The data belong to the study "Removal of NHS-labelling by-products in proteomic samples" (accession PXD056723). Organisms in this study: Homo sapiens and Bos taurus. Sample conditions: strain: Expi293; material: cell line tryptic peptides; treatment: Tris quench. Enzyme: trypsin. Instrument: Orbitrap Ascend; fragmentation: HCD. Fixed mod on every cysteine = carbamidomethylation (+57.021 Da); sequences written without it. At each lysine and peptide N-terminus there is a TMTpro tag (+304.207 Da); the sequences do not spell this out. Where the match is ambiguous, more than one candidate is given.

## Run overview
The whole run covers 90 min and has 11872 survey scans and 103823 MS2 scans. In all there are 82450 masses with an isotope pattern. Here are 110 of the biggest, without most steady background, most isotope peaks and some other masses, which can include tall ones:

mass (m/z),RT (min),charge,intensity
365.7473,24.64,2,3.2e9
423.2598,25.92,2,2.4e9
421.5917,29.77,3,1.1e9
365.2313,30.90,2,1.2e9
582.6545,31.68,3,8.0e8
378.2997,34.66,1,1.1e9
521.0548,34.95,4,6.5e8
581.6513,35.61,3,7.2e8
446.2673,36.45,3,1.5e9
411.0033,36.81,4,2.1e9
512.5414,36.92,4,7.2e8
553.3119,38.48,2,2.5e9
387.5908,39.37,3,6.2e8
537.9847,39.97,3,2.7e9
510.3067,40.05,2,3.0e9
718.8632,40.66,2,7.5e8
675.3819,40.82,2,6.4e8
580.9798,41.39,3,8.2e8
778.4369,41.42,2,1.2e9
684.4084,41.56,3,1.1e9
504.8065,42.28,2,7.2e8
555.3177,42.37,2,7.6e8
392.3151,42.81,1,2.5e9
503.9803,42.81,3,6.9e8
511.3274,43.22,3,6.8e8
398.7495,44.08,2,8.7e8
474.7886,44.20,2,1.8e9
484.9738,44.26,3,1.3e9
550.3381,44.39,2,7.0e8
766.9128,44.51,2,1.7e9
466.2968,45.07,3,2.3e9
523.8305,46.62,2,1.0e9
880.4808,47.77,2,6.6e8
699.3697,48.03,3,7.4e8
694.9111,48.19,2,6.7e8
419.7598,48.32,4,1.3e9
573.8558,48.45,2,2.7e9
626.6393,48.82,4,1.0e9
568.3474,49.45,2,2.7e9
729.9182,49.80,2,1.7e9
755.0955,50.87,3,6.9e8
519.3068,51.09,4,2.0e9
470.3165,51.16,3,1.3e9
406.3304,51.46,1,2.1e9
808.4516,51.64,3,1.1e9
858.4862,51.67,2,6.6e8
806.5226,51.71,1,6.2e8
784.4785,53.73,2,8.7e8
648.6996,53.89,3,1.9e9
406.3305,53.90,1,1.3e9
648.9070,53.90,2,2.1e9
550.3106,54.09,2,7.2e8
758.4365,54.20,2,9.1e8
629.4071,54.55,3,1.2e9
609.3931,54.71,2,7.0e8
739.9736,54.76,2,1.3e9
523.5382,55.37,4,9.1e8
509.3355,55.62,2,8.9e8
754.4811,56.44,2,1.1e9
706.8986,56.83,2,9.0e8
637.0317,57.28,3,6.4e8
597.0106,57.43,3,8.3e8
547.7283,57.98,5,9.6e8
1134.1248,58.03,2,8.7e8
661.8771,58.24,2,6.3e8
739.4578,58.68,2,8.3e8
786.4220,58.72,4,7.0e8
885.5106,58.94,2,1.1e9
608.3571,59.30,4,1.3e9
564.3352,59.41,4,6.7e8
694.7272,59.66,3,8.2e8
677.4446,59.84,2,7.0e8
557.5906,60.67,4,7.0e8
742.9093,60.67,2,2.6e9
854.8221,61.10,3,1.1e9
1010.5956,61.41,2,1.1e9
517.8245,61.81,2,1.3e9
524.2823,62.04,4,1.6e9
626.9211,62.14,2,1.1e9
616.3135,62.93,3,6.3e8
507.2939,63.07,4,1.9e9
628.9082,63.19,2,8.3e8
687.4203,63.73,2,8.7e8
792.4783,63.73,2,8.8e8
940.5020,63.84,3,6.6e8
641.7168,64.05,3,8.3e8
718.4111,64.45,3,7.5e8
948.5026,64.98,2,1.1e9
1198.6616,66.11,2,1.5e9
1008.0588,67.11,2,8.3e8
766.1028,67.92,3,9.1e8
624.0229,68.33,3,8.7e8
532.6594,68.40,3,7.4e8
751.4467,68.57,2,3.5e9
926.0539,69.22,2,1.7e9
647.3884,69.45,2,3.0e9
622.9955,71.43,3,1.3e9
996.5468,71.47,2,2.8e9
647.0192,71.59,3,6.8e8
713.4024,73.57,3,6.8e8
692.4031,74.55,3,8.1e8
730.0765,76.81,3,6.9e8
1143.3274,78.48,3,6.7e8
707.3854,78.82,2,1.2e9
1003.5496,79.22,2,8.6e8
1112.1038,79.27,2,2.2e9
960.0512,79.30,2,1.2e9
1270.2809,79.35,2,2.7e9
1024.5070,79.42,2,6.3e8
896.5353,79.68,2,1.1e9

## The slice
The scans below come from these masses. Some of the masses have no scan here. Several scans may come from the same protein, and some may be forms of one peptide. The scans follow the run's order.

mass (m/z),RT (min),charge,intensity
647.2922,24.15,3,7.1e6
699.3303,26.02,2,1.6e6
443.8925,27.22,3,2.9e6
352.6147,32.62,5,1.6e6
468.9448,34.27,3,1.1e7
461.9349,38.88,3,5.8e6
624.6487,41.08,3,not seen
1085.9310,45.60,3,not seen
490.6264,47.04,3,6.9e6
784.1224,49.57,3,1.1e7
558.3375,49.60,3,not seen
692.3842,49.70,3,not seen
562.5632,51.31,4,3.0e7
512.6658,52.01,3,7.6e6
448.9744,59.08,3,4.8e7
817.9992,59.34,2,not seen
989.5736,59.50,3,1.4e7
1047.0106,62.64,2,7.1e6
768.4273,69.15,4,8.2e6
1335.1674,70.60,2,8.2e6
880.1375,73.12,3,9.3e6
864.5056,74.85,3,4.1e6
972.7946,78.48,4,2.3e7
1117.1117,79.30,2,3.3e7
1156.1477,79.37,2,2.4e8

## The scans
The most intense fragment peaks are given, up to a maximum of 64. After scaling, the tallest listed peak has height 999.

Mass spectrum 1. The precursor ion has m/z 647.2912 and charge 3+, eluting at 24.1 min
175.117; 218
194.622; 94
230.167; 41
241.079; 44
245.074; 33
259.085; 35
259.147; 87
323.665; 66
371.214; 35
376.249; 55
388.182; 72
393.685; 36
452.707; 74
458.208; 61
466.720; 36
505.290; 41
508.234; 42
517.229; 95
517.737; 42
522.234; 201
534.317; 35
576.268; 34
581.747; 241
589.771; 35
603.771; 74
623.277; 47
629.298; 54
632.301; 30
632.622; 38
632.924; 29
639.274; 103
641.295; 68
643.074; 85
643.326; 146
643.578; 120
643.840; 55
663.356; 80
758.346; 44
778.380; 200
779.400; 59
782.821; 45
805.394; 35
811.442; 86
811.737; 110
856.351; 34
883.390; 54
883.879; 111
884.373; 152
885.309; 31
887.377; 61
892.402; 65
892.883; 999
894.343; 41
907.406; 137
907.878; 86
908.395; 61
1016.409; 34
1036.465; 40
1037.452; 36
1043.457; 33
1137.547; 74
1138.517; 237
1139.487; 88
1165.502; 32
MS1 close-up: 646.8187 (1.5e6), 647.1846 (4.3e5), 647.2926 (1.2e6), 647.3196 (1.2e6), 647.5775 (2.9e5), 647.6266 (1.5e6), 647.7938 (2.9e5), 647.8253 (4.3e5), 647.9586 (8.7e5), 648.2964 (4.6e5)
Leading candidate: AGTEDEEEEEEGRR
Posterior probability: 99%
Annotation: 175.117 is y1, 194.622 is y3²⁺, 259.147 is y4²⁺, 323.665 is y5²⁺, 371.214 is y3-NH3, 376.249 is b1, 388.182 is y6²⁺, 452.707 is y7²⁺, 517.229 is y8²⁺, 534.317 is b3, 581.747 is y9²⁺, 629.298 is y5-NH3, 639.274 is y10²⁺, 641.295 is prec-H2O³⁺, 663.356 is b4, 758.346 is y6-NH3, 778.380 is b5, 782.821 is y13²⁺, 883.390 is b13²⁺, 887.377 is y7-NH3, 1016.409 is y8-NH3, 1036.465 is b7, 1165.502 is b8

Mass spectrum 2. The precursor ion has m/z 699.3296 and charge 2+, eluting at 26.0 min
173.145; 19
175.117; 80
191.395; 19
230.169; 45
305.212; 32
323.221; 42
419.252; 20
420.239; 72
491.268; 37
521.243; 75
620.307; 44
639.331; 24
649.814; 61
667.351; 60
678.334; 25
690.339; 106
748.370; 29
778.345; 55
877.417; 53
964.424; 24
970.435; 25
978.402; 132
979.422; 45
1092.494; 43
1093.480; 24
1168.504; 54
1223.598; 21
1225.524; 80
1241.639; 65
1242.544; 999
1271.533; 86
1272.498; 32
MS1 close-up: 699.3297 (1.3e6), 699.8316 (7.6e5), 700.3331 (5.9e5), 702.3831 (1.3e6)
Leading candidate: DAEQESQMR
Posterior probability: 99%
Annotation: 175.117 is y1, 305.212 is whole tag, 420.239 is b1, 491.268 is b2, 521.243 is y4, 620.307 is b3, 690.339 is prec-H2O²⁺, 748.370 is b4, 778.345 is y6, 877.417 is b5, 1092.494 is b7

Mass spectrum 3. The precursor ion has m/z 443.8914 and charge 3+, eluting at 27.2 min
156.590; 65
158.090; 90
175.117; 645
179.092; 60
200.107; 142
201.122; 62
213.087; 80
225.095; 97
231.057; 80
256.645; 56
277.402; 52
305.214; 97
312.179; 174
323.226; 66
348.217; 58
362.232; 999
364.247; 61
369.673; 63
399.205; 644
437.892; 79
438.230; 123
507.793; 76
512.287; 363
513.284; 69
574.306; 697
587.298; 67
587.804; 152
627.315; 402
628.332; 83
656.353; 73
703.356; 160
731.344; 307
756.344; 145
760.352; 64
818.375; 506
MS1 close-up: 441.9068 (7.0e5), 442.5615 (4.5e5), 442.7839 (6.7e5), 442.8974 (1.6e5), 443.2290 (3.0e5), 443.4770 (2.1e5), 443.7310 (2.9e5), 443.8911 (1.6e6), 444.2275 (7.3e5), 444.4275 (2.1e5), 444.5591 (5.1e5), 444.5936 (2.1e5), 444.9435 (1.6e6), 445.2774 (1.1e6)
Leading candidate: GPDEDLSHR
Posterior probability: 99%
Annotation: 156.590 is y2²⁺, 158.090 is y1-NH3, 175.117 is y1, 200.107 is y3²⁺, 201.122 is int(LS), 225.095 is int(SH), 256.645 is y4²⁺, 312.179 is y2, 362.232 is b1, 369.673 is y6-H2O²⁺, 399.205 is y3, 437.892 is prec-H2O³⁺, 438.230 is prec-H2O³⁺+i, 512.287 is y4, 574.306 is b3, 627.315 is y5, 703.356 is b4, 756.344 is y6, 818.375 is b5

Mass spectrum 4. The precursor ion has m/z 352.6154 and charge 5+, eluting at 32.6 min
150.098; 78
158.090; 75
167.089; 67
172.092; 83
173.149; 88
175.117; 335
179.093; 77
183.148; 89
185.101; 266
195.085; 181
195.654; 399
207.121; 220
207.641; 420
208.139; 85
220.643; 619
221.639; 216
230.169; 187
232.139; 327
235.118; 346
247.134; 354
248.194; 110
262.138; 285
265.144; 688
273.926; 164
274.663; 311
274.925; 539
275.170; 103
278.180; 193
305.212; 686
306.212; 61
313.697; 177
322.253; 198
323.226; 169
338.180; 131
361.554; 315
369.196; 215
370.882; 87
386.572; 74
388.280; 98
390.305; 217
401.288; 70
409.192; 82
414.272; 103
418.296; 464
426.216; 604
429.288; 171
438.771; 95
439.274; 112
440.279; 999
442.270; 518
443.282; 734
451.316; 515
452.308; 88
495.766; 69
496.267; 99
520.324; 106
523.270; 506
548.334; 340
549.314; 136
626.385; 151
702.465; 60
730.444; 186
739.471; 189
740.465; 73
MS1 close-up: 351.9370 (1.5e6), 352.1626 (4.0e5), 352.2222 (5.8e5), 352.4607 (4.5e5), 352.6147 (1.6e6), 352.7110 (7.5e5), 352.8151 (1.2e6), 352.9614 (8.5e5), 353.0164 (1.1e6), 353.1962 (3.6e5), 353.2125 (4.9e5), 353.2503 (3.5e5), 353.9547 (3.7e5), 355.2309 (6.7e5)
Leading candidate: HLALHPHTPK
Posterior probability: 90%
Annotation: 221.639 is b1²⁺, 278.180 is b2²⁺, 305.212 is whole tag, 313.697 is b3²⁺, 370.882 is b7³⁺, 414.272 is a1, 438.771 is b5²⁺, 442.270 is b1, 451.316 is y1, 626.385 is b3, 739.471 is b4

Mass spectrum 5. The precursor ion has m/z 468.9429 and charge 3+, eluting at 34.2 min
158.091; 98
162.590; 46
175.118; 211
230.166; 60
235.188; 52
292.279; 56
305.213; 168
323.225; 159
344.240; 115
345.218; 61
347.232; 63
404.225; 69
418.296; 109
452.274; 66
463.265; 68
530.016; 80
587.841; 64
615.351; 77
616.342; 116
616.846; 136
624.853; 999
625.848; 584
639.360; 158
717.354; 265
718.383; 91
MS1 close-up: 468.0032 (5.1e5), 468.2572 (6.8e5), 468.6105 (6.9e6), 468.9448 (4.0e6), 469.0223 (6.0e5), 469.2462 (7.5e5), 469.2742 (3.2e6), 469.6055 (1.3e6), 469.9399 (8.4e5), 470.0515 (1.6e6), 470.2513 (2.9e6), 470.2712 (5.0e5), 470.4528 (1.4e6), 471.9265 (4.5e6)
Leading candidate: unidentified

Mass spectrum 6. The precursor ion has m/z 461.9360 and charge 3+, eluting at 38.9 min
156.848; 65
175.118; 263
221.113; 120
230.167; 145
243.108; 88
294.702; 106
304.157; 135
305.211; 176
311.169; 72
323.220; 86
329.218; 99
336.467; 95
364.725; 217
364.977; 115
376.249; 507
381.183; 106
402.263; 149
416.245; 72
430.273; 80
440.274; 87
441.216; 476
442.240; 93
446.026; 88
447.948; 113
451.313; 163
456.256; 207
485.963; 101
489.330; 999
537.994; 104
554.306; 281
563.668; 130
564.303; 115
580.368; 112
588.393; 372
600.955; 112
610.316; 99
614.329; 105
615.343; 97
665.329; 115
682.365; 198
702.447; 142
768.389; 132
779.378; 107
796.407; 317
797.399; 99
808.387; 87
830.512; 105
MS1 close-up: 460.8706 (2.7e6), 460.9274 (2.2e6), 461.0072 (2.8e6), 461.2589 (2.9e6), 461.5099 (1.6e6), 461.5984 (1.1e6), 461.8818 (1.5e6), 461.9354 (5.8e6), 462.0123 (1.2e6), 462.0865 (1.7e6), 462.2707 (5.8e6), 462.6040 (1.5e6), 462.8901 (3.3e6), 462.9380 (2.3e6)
Leading candidate: ALVNQLHER
Posterior probability: 99%
Annotation: 175.118 is y1, 221.113 is y3²⁺, 243.108 is int(NQ), 304.157 is y2, 305.211 is whole tag, 376.249 is b1, 441.216 is y3, 456.256 is prec-NH3³⁺, 489.330 is b2, 554.306 is y4, 588.393 is b3, 665.329 is y5-NH3, 682.365 is y5, 702.447 is b4, 779.378 is y6-NH3, 796.407 is y6, 830.512 is b5

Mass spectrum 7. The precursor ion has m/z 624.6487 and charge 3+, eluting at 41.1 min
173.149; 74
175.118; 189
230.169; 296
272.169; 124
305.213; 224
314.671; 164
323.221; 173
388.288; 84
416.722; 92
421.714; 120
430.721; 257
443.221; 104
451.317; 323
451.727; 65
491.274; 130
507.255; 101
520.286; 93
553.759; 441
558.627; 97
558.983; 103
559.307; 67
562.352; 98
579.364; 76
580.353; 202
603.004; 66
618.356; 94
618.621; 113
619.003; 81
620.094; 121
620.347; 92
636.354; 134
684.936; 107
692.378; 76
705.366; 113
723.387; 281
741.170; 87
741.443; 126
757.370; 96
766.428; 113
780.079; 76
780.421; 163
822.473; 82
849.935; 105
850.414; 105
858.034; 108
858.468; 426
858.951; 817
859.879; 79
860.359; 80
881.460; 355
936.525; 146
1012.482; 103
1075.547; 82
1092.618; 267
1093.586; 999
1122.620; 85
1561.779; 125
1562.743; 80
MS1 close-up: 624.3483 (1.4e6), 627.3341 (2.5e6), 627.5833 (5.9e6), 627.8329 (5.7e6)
Leading candidate: TTESHMDWEK
Posterior probability: 99%
Annotation: 305.213 is whole tag, 421.714 is b5-H2O²⁺, 430.721 is b5²⁺, 451.317 is y1, 553.759 is b7²⁺, 562.352 is y2-H2O, 580.353 is y2, 636.354 is b3, 705.366 is b4-H2O, 723.387 is b4, 766.428 is y3, 881.460 is y4, 1012.482 is y5

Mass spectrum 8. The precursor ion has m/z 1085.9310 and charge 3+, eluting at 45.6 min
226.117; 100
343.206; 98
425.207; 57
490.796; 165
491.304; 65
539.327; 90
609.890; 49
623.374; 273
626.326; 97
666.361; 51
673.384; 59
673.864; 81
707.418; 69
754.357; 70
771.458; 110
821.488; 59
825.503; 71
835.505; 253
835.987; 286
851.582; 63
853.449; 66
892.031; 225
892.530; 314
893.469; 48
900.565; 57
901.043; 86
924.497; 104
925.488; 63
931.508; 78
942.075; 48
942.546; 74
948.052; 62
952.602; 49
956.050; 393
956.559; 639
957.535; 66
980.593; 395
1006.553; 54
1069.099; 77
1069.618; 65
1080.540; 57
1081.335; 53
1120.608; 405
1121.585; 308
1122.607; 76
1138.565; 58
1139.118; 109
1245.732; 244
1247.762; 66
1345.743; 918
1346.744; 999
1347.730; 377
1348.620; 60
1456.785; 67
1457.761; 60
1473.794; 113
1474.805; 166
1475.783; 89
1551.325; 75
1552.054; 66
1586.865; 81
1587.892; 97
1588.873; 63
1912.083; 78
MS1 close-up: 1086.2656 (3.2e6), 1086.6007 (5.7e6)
Leading candidate: NKEPPAPAQQLQPQPVAVQGPEPAR
Posterior probability: 99%
Annotation: 343.206 is y3, 490.796 is b3²⁺, 539.327 is b4²⁺, 623.374 is b6²⁺, 626.326 is y6, 707.418 is b8²⁺, 771.458 is b9²⁺, 853.449 is y8, 892.031 is b11²⁺, 892.530 is b11²⁺+i, 924.497 is y9, 952.602 is a3, 956.050 is b12²⁺, 956.559 is b12²⁺+i, 980.593 is b3, 1120.608 is y11, 1245.732 is b6, 1345.743 is y13, 1346.744 is y13+i, 1473.794 is y14, 1474.805 is y14+i, 1586.865 is y15

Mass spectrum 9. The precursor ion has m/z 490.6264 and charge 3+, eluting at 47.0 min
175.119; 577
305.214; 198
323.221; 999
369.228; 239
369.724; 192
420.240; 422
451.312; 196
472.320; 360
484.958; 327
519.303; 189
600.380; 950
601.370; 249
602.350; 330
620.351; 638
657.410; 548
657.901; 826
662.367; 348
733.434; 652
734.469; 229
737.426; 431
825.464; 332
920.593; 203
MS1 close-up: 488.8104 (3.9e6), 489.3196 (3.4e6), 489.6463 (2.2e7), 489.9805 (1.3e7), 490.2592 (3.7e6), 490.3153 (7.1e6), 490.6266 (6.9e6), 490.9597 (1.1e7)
Leading candidate: DVTLHQALLR
Posterior probability: 99%
Annotation: 175.119 is y1, 305.214 is whole tag, 369.228 is y6²⁺, 420.240 is b1, 472.320 is y4, 484.958 is prec-NH3³⁺, 519.303 is b2, 600.380 is y5, 602.350 is b3-H2O, 620.351 is b3, 733.434 is b4, 737.426 is y6

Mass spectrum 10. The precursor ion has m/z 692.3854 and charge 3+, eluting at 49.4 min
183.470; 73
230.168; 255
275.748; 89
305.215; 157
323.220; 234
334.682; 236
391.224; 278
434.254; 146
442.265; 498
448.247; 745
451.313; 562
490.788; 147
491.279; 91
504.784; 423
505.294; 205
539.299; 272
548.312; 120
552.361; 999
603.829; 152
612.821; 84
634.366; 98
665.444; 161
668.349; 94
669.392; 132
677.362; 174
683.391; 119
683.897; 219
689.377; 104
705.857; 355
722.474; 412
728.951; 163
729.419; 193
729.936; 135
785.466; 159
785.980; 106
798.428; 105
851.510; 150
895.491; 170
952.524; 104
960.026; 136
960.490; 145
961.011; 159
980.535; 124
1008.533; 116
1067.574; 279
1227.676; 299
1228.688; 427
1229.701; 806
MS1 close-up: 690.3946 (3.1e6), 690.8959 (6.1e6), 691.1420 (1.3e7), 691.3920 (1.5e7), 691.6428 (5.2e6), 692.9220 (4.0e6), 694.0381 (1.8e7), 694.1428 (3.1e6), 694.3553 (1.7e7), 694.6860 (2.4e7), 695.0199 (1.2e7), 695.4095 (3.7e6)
Leading candidate: HPELNISEEGITK
Posterior probability: 99%
Annotation: 334.682 is b3²⁺, 391.224 is b4²⁺, 442.265 is b1, 448.247 is b5²⁺, 451.313 is y1, 490.788 is y6²⁺, 504.784 is b6²⁺, 539.299 is b7-H2O²⁺, 548.312 is b7²⁺, 552.361 is y2, 603.829 is b8-H2O²⁺, 612.821 is b8²⁺, 665.444 is y3, 668.349 is b9-H2O²⁺, 677.362 is b9²⁺, 705.857 is b10²⁺, 722.474 is y4, 851.510 is y5, 895.491 is b5, 980.535 is y6, 1067.574 is y7

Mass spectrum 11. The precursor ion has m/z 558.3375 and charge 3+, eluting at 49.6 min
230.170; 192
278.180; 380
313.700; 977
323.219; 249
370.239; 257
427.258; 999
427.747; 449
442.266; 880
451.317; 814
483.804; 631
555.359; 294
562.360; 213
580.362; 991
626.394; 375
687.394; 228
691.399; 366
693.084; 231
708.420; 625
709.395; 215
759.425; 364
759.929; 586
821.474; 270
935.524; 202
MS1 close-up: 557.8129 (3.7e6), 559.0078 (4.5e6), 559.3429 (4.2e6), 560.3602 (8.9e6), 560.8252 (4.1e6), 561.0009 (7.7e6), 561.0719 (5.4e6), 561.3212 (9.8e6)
Leading candidate: HIANLLANAK
Posterior probability: 20%
Runners-up: HPRELREK [15%]
More than one peptide fits the precursor and some of the fragments.
Annotation under the best match: 278.180 is b2²⁺, 313.700 is b3²⁺, 427.258 is b5²⁺, 442.266 is b1, 451.317 is y1, 483.804 is b6²⁺, 555.359 is b2, 626.394 is b3

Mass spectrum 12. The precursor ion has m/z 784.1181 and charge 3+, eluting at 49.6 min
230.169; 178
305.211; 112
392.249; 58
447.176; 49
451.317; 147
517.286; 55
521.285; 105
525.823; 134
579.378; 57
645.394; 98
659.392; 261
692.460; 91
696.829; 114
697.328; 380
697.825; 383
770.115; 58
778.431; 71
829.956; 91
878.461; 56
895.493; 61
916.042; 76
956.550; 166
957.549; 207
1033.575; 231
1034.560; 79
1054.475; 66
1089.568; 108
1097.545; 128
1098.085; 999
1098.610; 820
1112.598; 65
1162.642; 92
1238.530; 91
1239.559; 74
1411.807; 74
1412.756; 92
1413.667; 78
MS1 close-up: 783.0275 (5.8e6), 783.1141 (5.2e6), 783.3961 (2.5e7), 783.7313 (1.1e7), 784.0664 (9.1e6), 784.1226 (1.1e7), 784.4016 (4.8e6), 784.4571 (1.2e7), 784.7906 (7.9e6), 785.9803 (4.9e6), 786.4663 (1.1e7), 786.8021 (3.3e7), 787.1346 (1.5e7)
Leading candidate: SEPKPGLPEDLQK
Posterior probability: 90%
Annotation: 305.211 is whole tag, 392.249 is b1, 451.317 is y1, 517.286 is y6²⁺, 521.285 is b2, 525.823 is b4²⁺, 579.378 is y2, 659.392 is b7²⁺, 692.460 is y3, 829.956 is b10²⁺, 1033.575 is y6

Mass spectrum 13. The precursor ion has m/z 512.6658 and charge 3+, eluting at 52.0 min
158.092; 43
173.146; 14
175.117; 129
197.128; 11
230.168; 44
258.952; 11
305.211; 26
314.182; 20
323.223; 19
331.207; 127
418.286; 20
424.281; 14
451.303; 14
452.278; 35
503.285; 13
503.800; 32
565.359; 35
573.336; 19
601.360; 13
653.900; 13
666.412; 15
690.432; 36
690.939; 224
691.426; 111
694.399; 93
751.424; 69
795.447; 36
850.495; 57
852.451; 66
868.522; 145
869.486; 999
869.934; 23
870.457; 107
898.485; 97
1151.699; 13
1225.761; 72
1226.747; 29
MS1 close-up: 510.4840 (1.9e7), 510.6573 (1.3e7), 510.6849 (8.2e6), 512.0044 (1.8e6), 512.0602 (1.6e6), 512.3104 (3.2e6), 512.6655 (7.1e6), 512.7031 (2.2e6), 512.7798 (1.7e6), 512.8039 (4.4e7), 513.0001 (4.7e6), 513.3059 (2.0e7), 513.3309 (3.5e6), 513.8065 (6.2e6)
Leading candidate: no confident match

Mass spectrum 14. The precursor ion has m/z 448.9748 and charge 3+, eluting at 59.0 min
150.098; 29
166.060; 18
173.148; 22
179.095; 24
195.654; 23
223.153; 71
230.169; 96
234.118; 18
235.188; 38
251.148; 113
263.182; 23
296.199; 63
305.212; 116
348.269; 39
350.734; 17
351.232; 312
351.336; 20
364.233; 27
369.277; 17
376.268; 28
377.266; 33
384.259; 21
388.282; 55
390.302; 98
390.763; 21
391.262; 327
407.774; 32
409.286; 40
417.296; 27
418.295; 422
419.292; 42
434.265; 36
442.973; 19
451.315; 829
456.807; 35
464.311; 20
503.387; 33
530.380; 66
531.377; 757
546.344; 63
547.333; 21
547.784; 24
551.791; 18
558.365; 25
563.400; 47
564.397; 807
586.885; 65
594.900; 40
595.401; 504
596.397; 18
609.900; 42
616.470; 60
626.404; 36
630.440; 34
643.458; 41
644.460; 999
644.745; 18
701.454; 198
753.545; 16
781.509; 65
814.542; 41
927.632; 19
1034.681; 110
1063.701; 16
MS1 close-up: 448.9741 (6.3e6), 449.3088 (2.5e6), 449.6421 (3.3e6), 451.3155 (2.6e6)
Leading candidate: none found

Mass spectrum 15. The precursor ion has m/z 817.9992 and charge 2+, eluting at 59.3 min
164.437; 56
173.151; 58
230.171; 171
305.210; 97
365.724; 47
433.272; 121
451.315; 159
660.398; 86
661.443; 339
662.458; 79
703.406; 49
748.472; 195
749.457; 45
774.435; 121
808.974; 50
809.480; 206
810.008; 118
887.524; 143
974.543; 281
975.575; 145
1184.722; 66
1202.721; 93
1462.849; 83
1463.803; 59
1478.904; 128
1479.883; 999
Leading candidate: QGGLNLSPLK
Posterior probability: 99%
Annotation: 305.210 is whole tag, 433.272 is b1, 451.315 is y1, 660.398 is b4, 661.443 is y3, 748.472 is y4, 774.435 is b5, 809.480 is prec-NH3²⁺, 887.524 is b6, 974.543 is b7, 1184.722 is y9-H2O, 1202.721 is y9

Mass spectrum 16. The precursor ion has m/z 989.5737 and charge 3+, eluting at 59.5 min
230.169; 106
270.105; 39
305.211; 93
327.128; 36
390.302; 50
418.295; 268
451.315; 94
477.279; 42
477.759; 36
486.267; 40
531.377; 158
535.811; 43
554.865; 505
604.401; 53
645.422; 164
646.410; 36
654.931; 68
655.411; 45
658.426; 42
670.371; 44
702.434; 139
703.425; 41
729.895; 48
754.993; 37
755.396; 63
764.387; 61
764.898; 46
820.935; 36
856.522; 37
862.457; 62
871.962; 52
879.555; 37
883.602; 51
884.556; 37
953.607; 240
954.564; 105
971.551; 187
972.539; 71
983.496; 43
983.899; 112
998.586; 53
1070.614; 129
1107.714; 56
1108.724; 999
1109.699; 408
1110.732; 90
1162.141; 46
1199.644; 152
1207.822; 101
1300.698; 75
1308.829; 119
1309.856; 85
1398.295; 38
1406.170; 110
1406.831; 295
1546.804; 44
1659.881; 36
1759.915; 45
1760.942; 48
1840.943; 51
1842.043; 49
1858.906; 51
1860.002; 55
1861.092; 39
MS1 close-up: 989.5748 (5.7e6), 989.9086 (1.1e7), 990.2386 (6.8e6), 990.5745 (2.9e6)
Leading candidate: LLNGPGDVETGTSITVPQKK
Posterior probability: 99%
Annotation: 270.105 is int(PGD), 305.211 is whole tag, 327.128 is int(GPGD), 390.302 is a1, 418.295 is b1, 451.315 is y1, 531.377 is b2, 554.865 is y4²⁺, 604.401 is y5²⁺, 645.422 is b3, 646.410 is y6-NH3²⁺, 654.931 is y6²⁺, 702.434 is b4, 754.993 is y8²⁺, 856.522 is b6, 883.602 is y2, 884.556 is y11²⁺, 971.551 is b7, 983.899 is prec-NH3³⁺, 998.586 is y13²⁺, 1070.614 is b8, 1108.724 is y4, 1199.644 is b9, 1207.822 is y5, 1300.698 is b10, 1308.829 is y6, 1759.915 is b15

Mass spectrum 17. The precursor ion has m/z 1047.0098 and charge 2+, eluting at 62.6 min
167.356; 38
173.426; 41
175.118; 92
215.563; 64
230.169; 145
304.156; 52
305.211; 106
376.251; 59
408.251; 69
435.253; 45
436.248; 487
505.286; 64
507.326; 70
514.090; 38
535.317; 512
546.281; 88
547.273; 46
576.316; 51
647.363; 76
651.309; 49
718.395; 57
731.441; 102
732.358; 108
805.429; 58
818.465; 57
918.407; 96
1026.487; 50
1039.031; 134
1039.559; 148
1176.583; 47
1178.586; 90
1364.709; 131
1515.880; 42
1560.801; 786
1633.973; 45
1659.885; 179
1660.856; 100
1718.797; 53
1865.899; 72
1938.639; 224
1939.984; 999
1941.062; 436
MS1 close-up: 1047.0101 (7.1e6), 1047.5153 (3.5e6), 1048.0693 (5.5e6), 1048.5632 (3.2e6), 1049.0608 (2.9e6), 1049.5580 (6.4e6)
Leading candidate: AEAAASALADADADLEER
Posterior probability: 90%
Annotation: 175.118 is y1, 304.156 is y2, 305.211 is whole tag, 376.251 is b1, 505.286 is b2, 546.281 is y4, 576.316 is b3, 647.363 is b4, 718.395 is b5, 732.358 is y6, 805.429 is b6, 918.407 is y8, 1660.856 is b15

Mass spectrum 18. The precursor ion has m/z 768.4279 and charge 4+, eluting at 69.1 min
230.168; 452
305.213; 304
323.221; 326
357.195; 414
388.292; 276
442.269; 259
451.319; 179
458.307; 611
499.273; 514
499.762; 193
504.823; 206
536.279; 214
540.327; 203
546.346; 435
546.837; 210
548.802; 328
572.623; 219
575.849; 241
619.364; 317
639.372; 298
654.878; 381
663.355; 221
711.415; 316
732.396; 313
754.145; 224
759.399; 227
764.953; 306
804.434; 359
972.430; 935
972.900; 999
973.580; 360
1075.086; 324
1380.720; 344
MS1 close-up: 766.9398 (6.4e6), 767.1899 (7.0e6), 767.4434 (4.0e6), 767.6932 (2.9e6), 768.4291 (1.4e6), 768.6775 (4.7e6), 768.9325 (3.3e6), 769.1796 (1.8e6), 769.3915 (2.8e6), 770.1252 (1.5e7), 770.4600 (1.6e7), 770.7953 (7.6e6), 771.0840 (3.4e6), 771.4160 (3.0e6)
Leading candidate: KAEAAASALADADADLEERLK
Posterior probability: 90%
Annotation: 305.213 is whole tag, 451.319 is y1, 504.823 is b4²⁺, 546.346 is y6²⁺, 575.849 is b6²⁺, 619.364 is b7²⁺, 639.372 is y8²⁺, 732.396 is y10²⁺

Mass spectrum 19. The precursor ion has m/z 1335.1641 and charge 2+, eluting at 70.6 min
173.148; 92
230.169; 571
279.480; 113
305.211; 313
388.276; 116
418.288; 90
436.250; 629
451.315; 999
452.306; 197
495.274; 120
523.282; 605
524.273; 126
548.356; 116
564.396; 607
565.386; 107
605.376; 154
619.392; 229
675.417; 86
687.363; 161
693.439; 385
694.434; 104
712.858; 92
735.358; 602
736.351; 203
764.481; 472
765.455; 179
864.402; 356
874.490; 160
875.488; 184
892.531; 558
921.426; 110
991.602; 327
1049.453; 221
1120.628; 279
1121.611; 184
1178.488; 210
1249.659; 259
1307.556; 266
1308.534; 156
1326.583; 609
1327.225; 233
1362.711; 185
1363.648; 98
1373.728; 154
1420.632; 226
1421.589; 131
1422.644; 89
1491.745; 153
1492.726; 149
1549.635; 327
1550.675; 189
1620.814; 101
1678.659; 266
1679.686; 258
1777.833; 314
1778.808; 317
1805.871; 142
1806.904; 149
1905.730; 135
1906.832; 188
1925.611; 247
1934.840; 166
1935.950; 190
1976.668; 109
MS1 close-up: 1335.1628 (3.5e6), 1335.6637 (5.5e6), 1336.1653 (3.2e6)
Leading candidate: MSPDEGQEELEEVQAELK
Posterior probability: 99%
Annotation: 305.211 is whole tag, 436.250 is b1, 451.315 is y1, 523.282 is b2, 564.396 is y2, 675.417 is y3-H2O, 693.439 is y3, 735.358 is b4, 764.481 is y4, 864.402 is b5, 892.531 is y5, 921.426 is b6, 991.602 is y6, 1120.628 is y7, 1307.556 is b9, 1420.632 is b10

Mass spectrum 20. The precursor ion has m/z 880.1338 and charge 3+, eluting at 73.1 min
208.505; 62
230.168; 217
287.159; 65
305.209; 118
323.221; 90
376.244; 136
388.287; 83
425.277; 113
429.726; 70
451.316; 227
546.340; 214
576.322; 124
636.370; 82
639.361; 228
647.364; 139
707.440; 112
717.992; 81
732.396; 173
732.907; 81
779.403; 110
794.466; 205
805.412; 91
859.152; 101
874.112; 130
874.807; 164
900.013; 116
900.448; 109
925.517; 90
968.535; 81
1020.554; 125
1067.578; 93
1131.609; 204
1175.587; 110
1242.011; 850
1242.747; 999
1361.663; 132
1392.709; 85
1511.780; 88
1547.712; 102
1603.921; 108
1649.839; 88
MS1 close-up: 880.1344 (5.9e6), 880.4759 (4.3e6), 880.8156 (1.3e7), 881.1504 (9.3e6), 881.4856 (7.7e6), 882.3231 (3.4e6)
Against scan 18, the neutral mass is about 432.30 Da lighter. Shared peaks include scan 18's y1, y6²⁺, y8²⁺ and y10²⁺.
Leading candidate: AEAAASALADADADLEERLK
Posterior probability: 99%
Annotation: 305.209 is whole tag, 376.244 is b1, 425.277 is y4²⁺, 451.316 is y1, 546.340 is y6²⁺, 576.322 is b3, 639.361 is y8²⁺, 647.364 is b4, 732.396 is y10²⁺, 805.412 is b6, 1067.578 is y18²⁺, 1175.587 is b10, 1361.663 is b12, 1547.712 is b14, 1649.839 is y12

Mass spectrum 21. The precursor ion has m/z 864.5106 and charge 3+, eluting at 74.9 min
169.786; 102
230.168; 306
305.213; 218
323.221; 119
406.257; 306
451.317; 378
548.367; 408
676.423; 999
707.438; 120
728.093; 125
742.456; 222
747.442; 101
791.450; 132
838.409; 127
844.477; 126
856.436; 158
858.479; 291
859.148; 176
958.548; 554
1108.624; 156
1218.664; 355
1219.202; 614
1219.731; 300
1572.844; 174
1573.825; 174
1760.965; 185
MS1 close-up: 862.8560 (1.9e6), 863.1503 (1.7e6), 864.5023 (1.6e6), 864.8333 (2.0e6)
Leading candidate: TPTLYLDFKLDPGAK
Posterior probability: 90%
Annotation: 305.213 is whole tag, 406.257 is b1, 451.317 is y1, 676.423 is y4, 742.456 is y8²⁺, 791.450 is y5, 958.548 is b11²⁺, 1108.624 is b7

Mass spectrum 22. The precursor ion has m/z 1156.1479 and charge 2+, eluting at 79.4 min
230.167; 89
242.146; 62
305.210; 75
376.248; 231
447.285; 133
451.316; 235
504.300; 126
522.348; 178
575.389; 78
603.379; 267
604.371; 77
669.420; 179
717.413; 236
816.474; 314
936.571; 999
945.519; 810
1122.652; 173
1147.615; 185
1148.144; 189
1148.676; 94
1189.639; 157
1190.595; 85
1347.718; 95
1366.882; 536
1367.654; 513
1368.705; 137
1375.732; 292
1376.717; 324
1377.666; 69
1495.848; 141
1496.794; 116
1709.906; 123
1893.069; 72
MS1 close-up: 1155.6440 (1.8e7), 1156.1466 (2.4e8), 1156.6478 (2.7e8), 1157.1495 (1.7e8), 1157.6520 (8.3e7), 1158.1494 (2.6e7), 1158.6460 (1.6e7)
Leading candidate: AAGVNVEPFWPGLFAK
Posterior probability: 99%
Annotation: 305.210 is whole tag, 376.248 is b1, 447.285 is b2, 451.316 is y1, 504.300 is b3, 522.348 is y2, 603.379 is b4, 669.420 is y3, 717.413 is b5, 816.474 is b6, 936.571 is y6, 945.519 is b7, 1122.652 is y7, 1147.615 is prec-NH3²⁺, 1189.639 is b9, 1347.718 is a10, 1375.732 is b10, 1495.848 is y10

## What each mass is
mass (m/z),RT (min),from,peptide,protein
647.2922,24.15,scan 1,AGTEDEEEEEEGRR,PSMG1
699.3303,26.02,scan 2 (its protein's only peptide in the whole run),DAEQESQMR,GET1 (rests on one peptide)
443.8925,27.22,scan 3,GPDEDLSHR,TMEM165
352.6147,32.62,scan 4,HLALHPHTPK,TTI1
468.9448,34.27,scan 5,unknown,-
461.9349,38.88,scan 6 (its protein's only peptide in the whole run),ALVNQLHER,MCCC2 (rests on one peptide)
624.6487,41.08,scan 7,TTESHMDWEK,UBTF
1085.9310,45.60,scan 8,NKEPPAPAQQLQPQPVAVQGPEPAR,TMEM165
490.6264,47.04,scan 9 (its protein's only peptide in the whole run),DVTLHQALLR,RANGRF (rests on one peptide)
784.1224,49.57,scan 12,SEPKPGLPEDLQK,CMSS1
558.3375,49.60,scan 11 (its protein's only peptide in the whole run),HIANLLANAK (only a guess),"NUDT12, if the peptide is right (rests on one peptide)"
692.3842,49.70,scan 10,HPELNISEEGITK,UBTF
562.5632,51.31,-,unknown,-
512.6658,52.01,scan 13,unknown,-
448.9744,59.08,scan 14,unknown,-
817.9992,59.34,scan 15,QGGLNLSPLK,CMSS1
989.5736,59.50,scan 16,LLNGPGDVETGTSITVPQKK,TMEM165
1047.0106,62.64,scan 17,AEAAASALADADADLEER,CHMP2A
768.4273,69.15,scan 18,KAEAAASALADADADLEERLK,CHMP2A
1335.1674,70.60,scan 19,MSPDEGQEELEEVQAELK,TMEM165
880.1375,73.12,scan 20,AEAAASALADADADLEERLK,CHMP2A
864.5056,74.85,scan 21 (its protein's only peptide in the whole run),TPTLYLDFKLDPGAK,PIR (rests on one peptide)
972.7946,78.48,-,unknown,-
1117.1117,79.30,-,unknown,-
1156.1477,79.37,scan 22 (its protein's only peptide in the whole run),AAGVNVEPFWPGLFAK,RPLP1 (rests on one peptide)

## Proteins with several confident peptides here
- Scans 3, 8, 16 and 19: 4 peptides of Putative divalent cation/proton antiporter TMEM165 (TMEM165, Q9HC07). These scans cover residues 34-67, 181-198 and 209-228 of its 324 residues.
- Scans 7 and 10: 2 peptides of Nucleolar transcription factor 1 (UBTF, P17480). These scans cover residues 48-57 and 267-279 of its 764 residues.
- Scans 12 and 15: 2 peptides of Protein CMSS1 (CMSS1, Q9BQ75). These scans cover residues 85-97 and 222-231 of its 279 residues.
- Scans 17, 18 and 20: 3 peptides of Charged multivesicular body protein 2a (CHMP2A, O43633). These scans cover residues 197-217 of its 222 residues.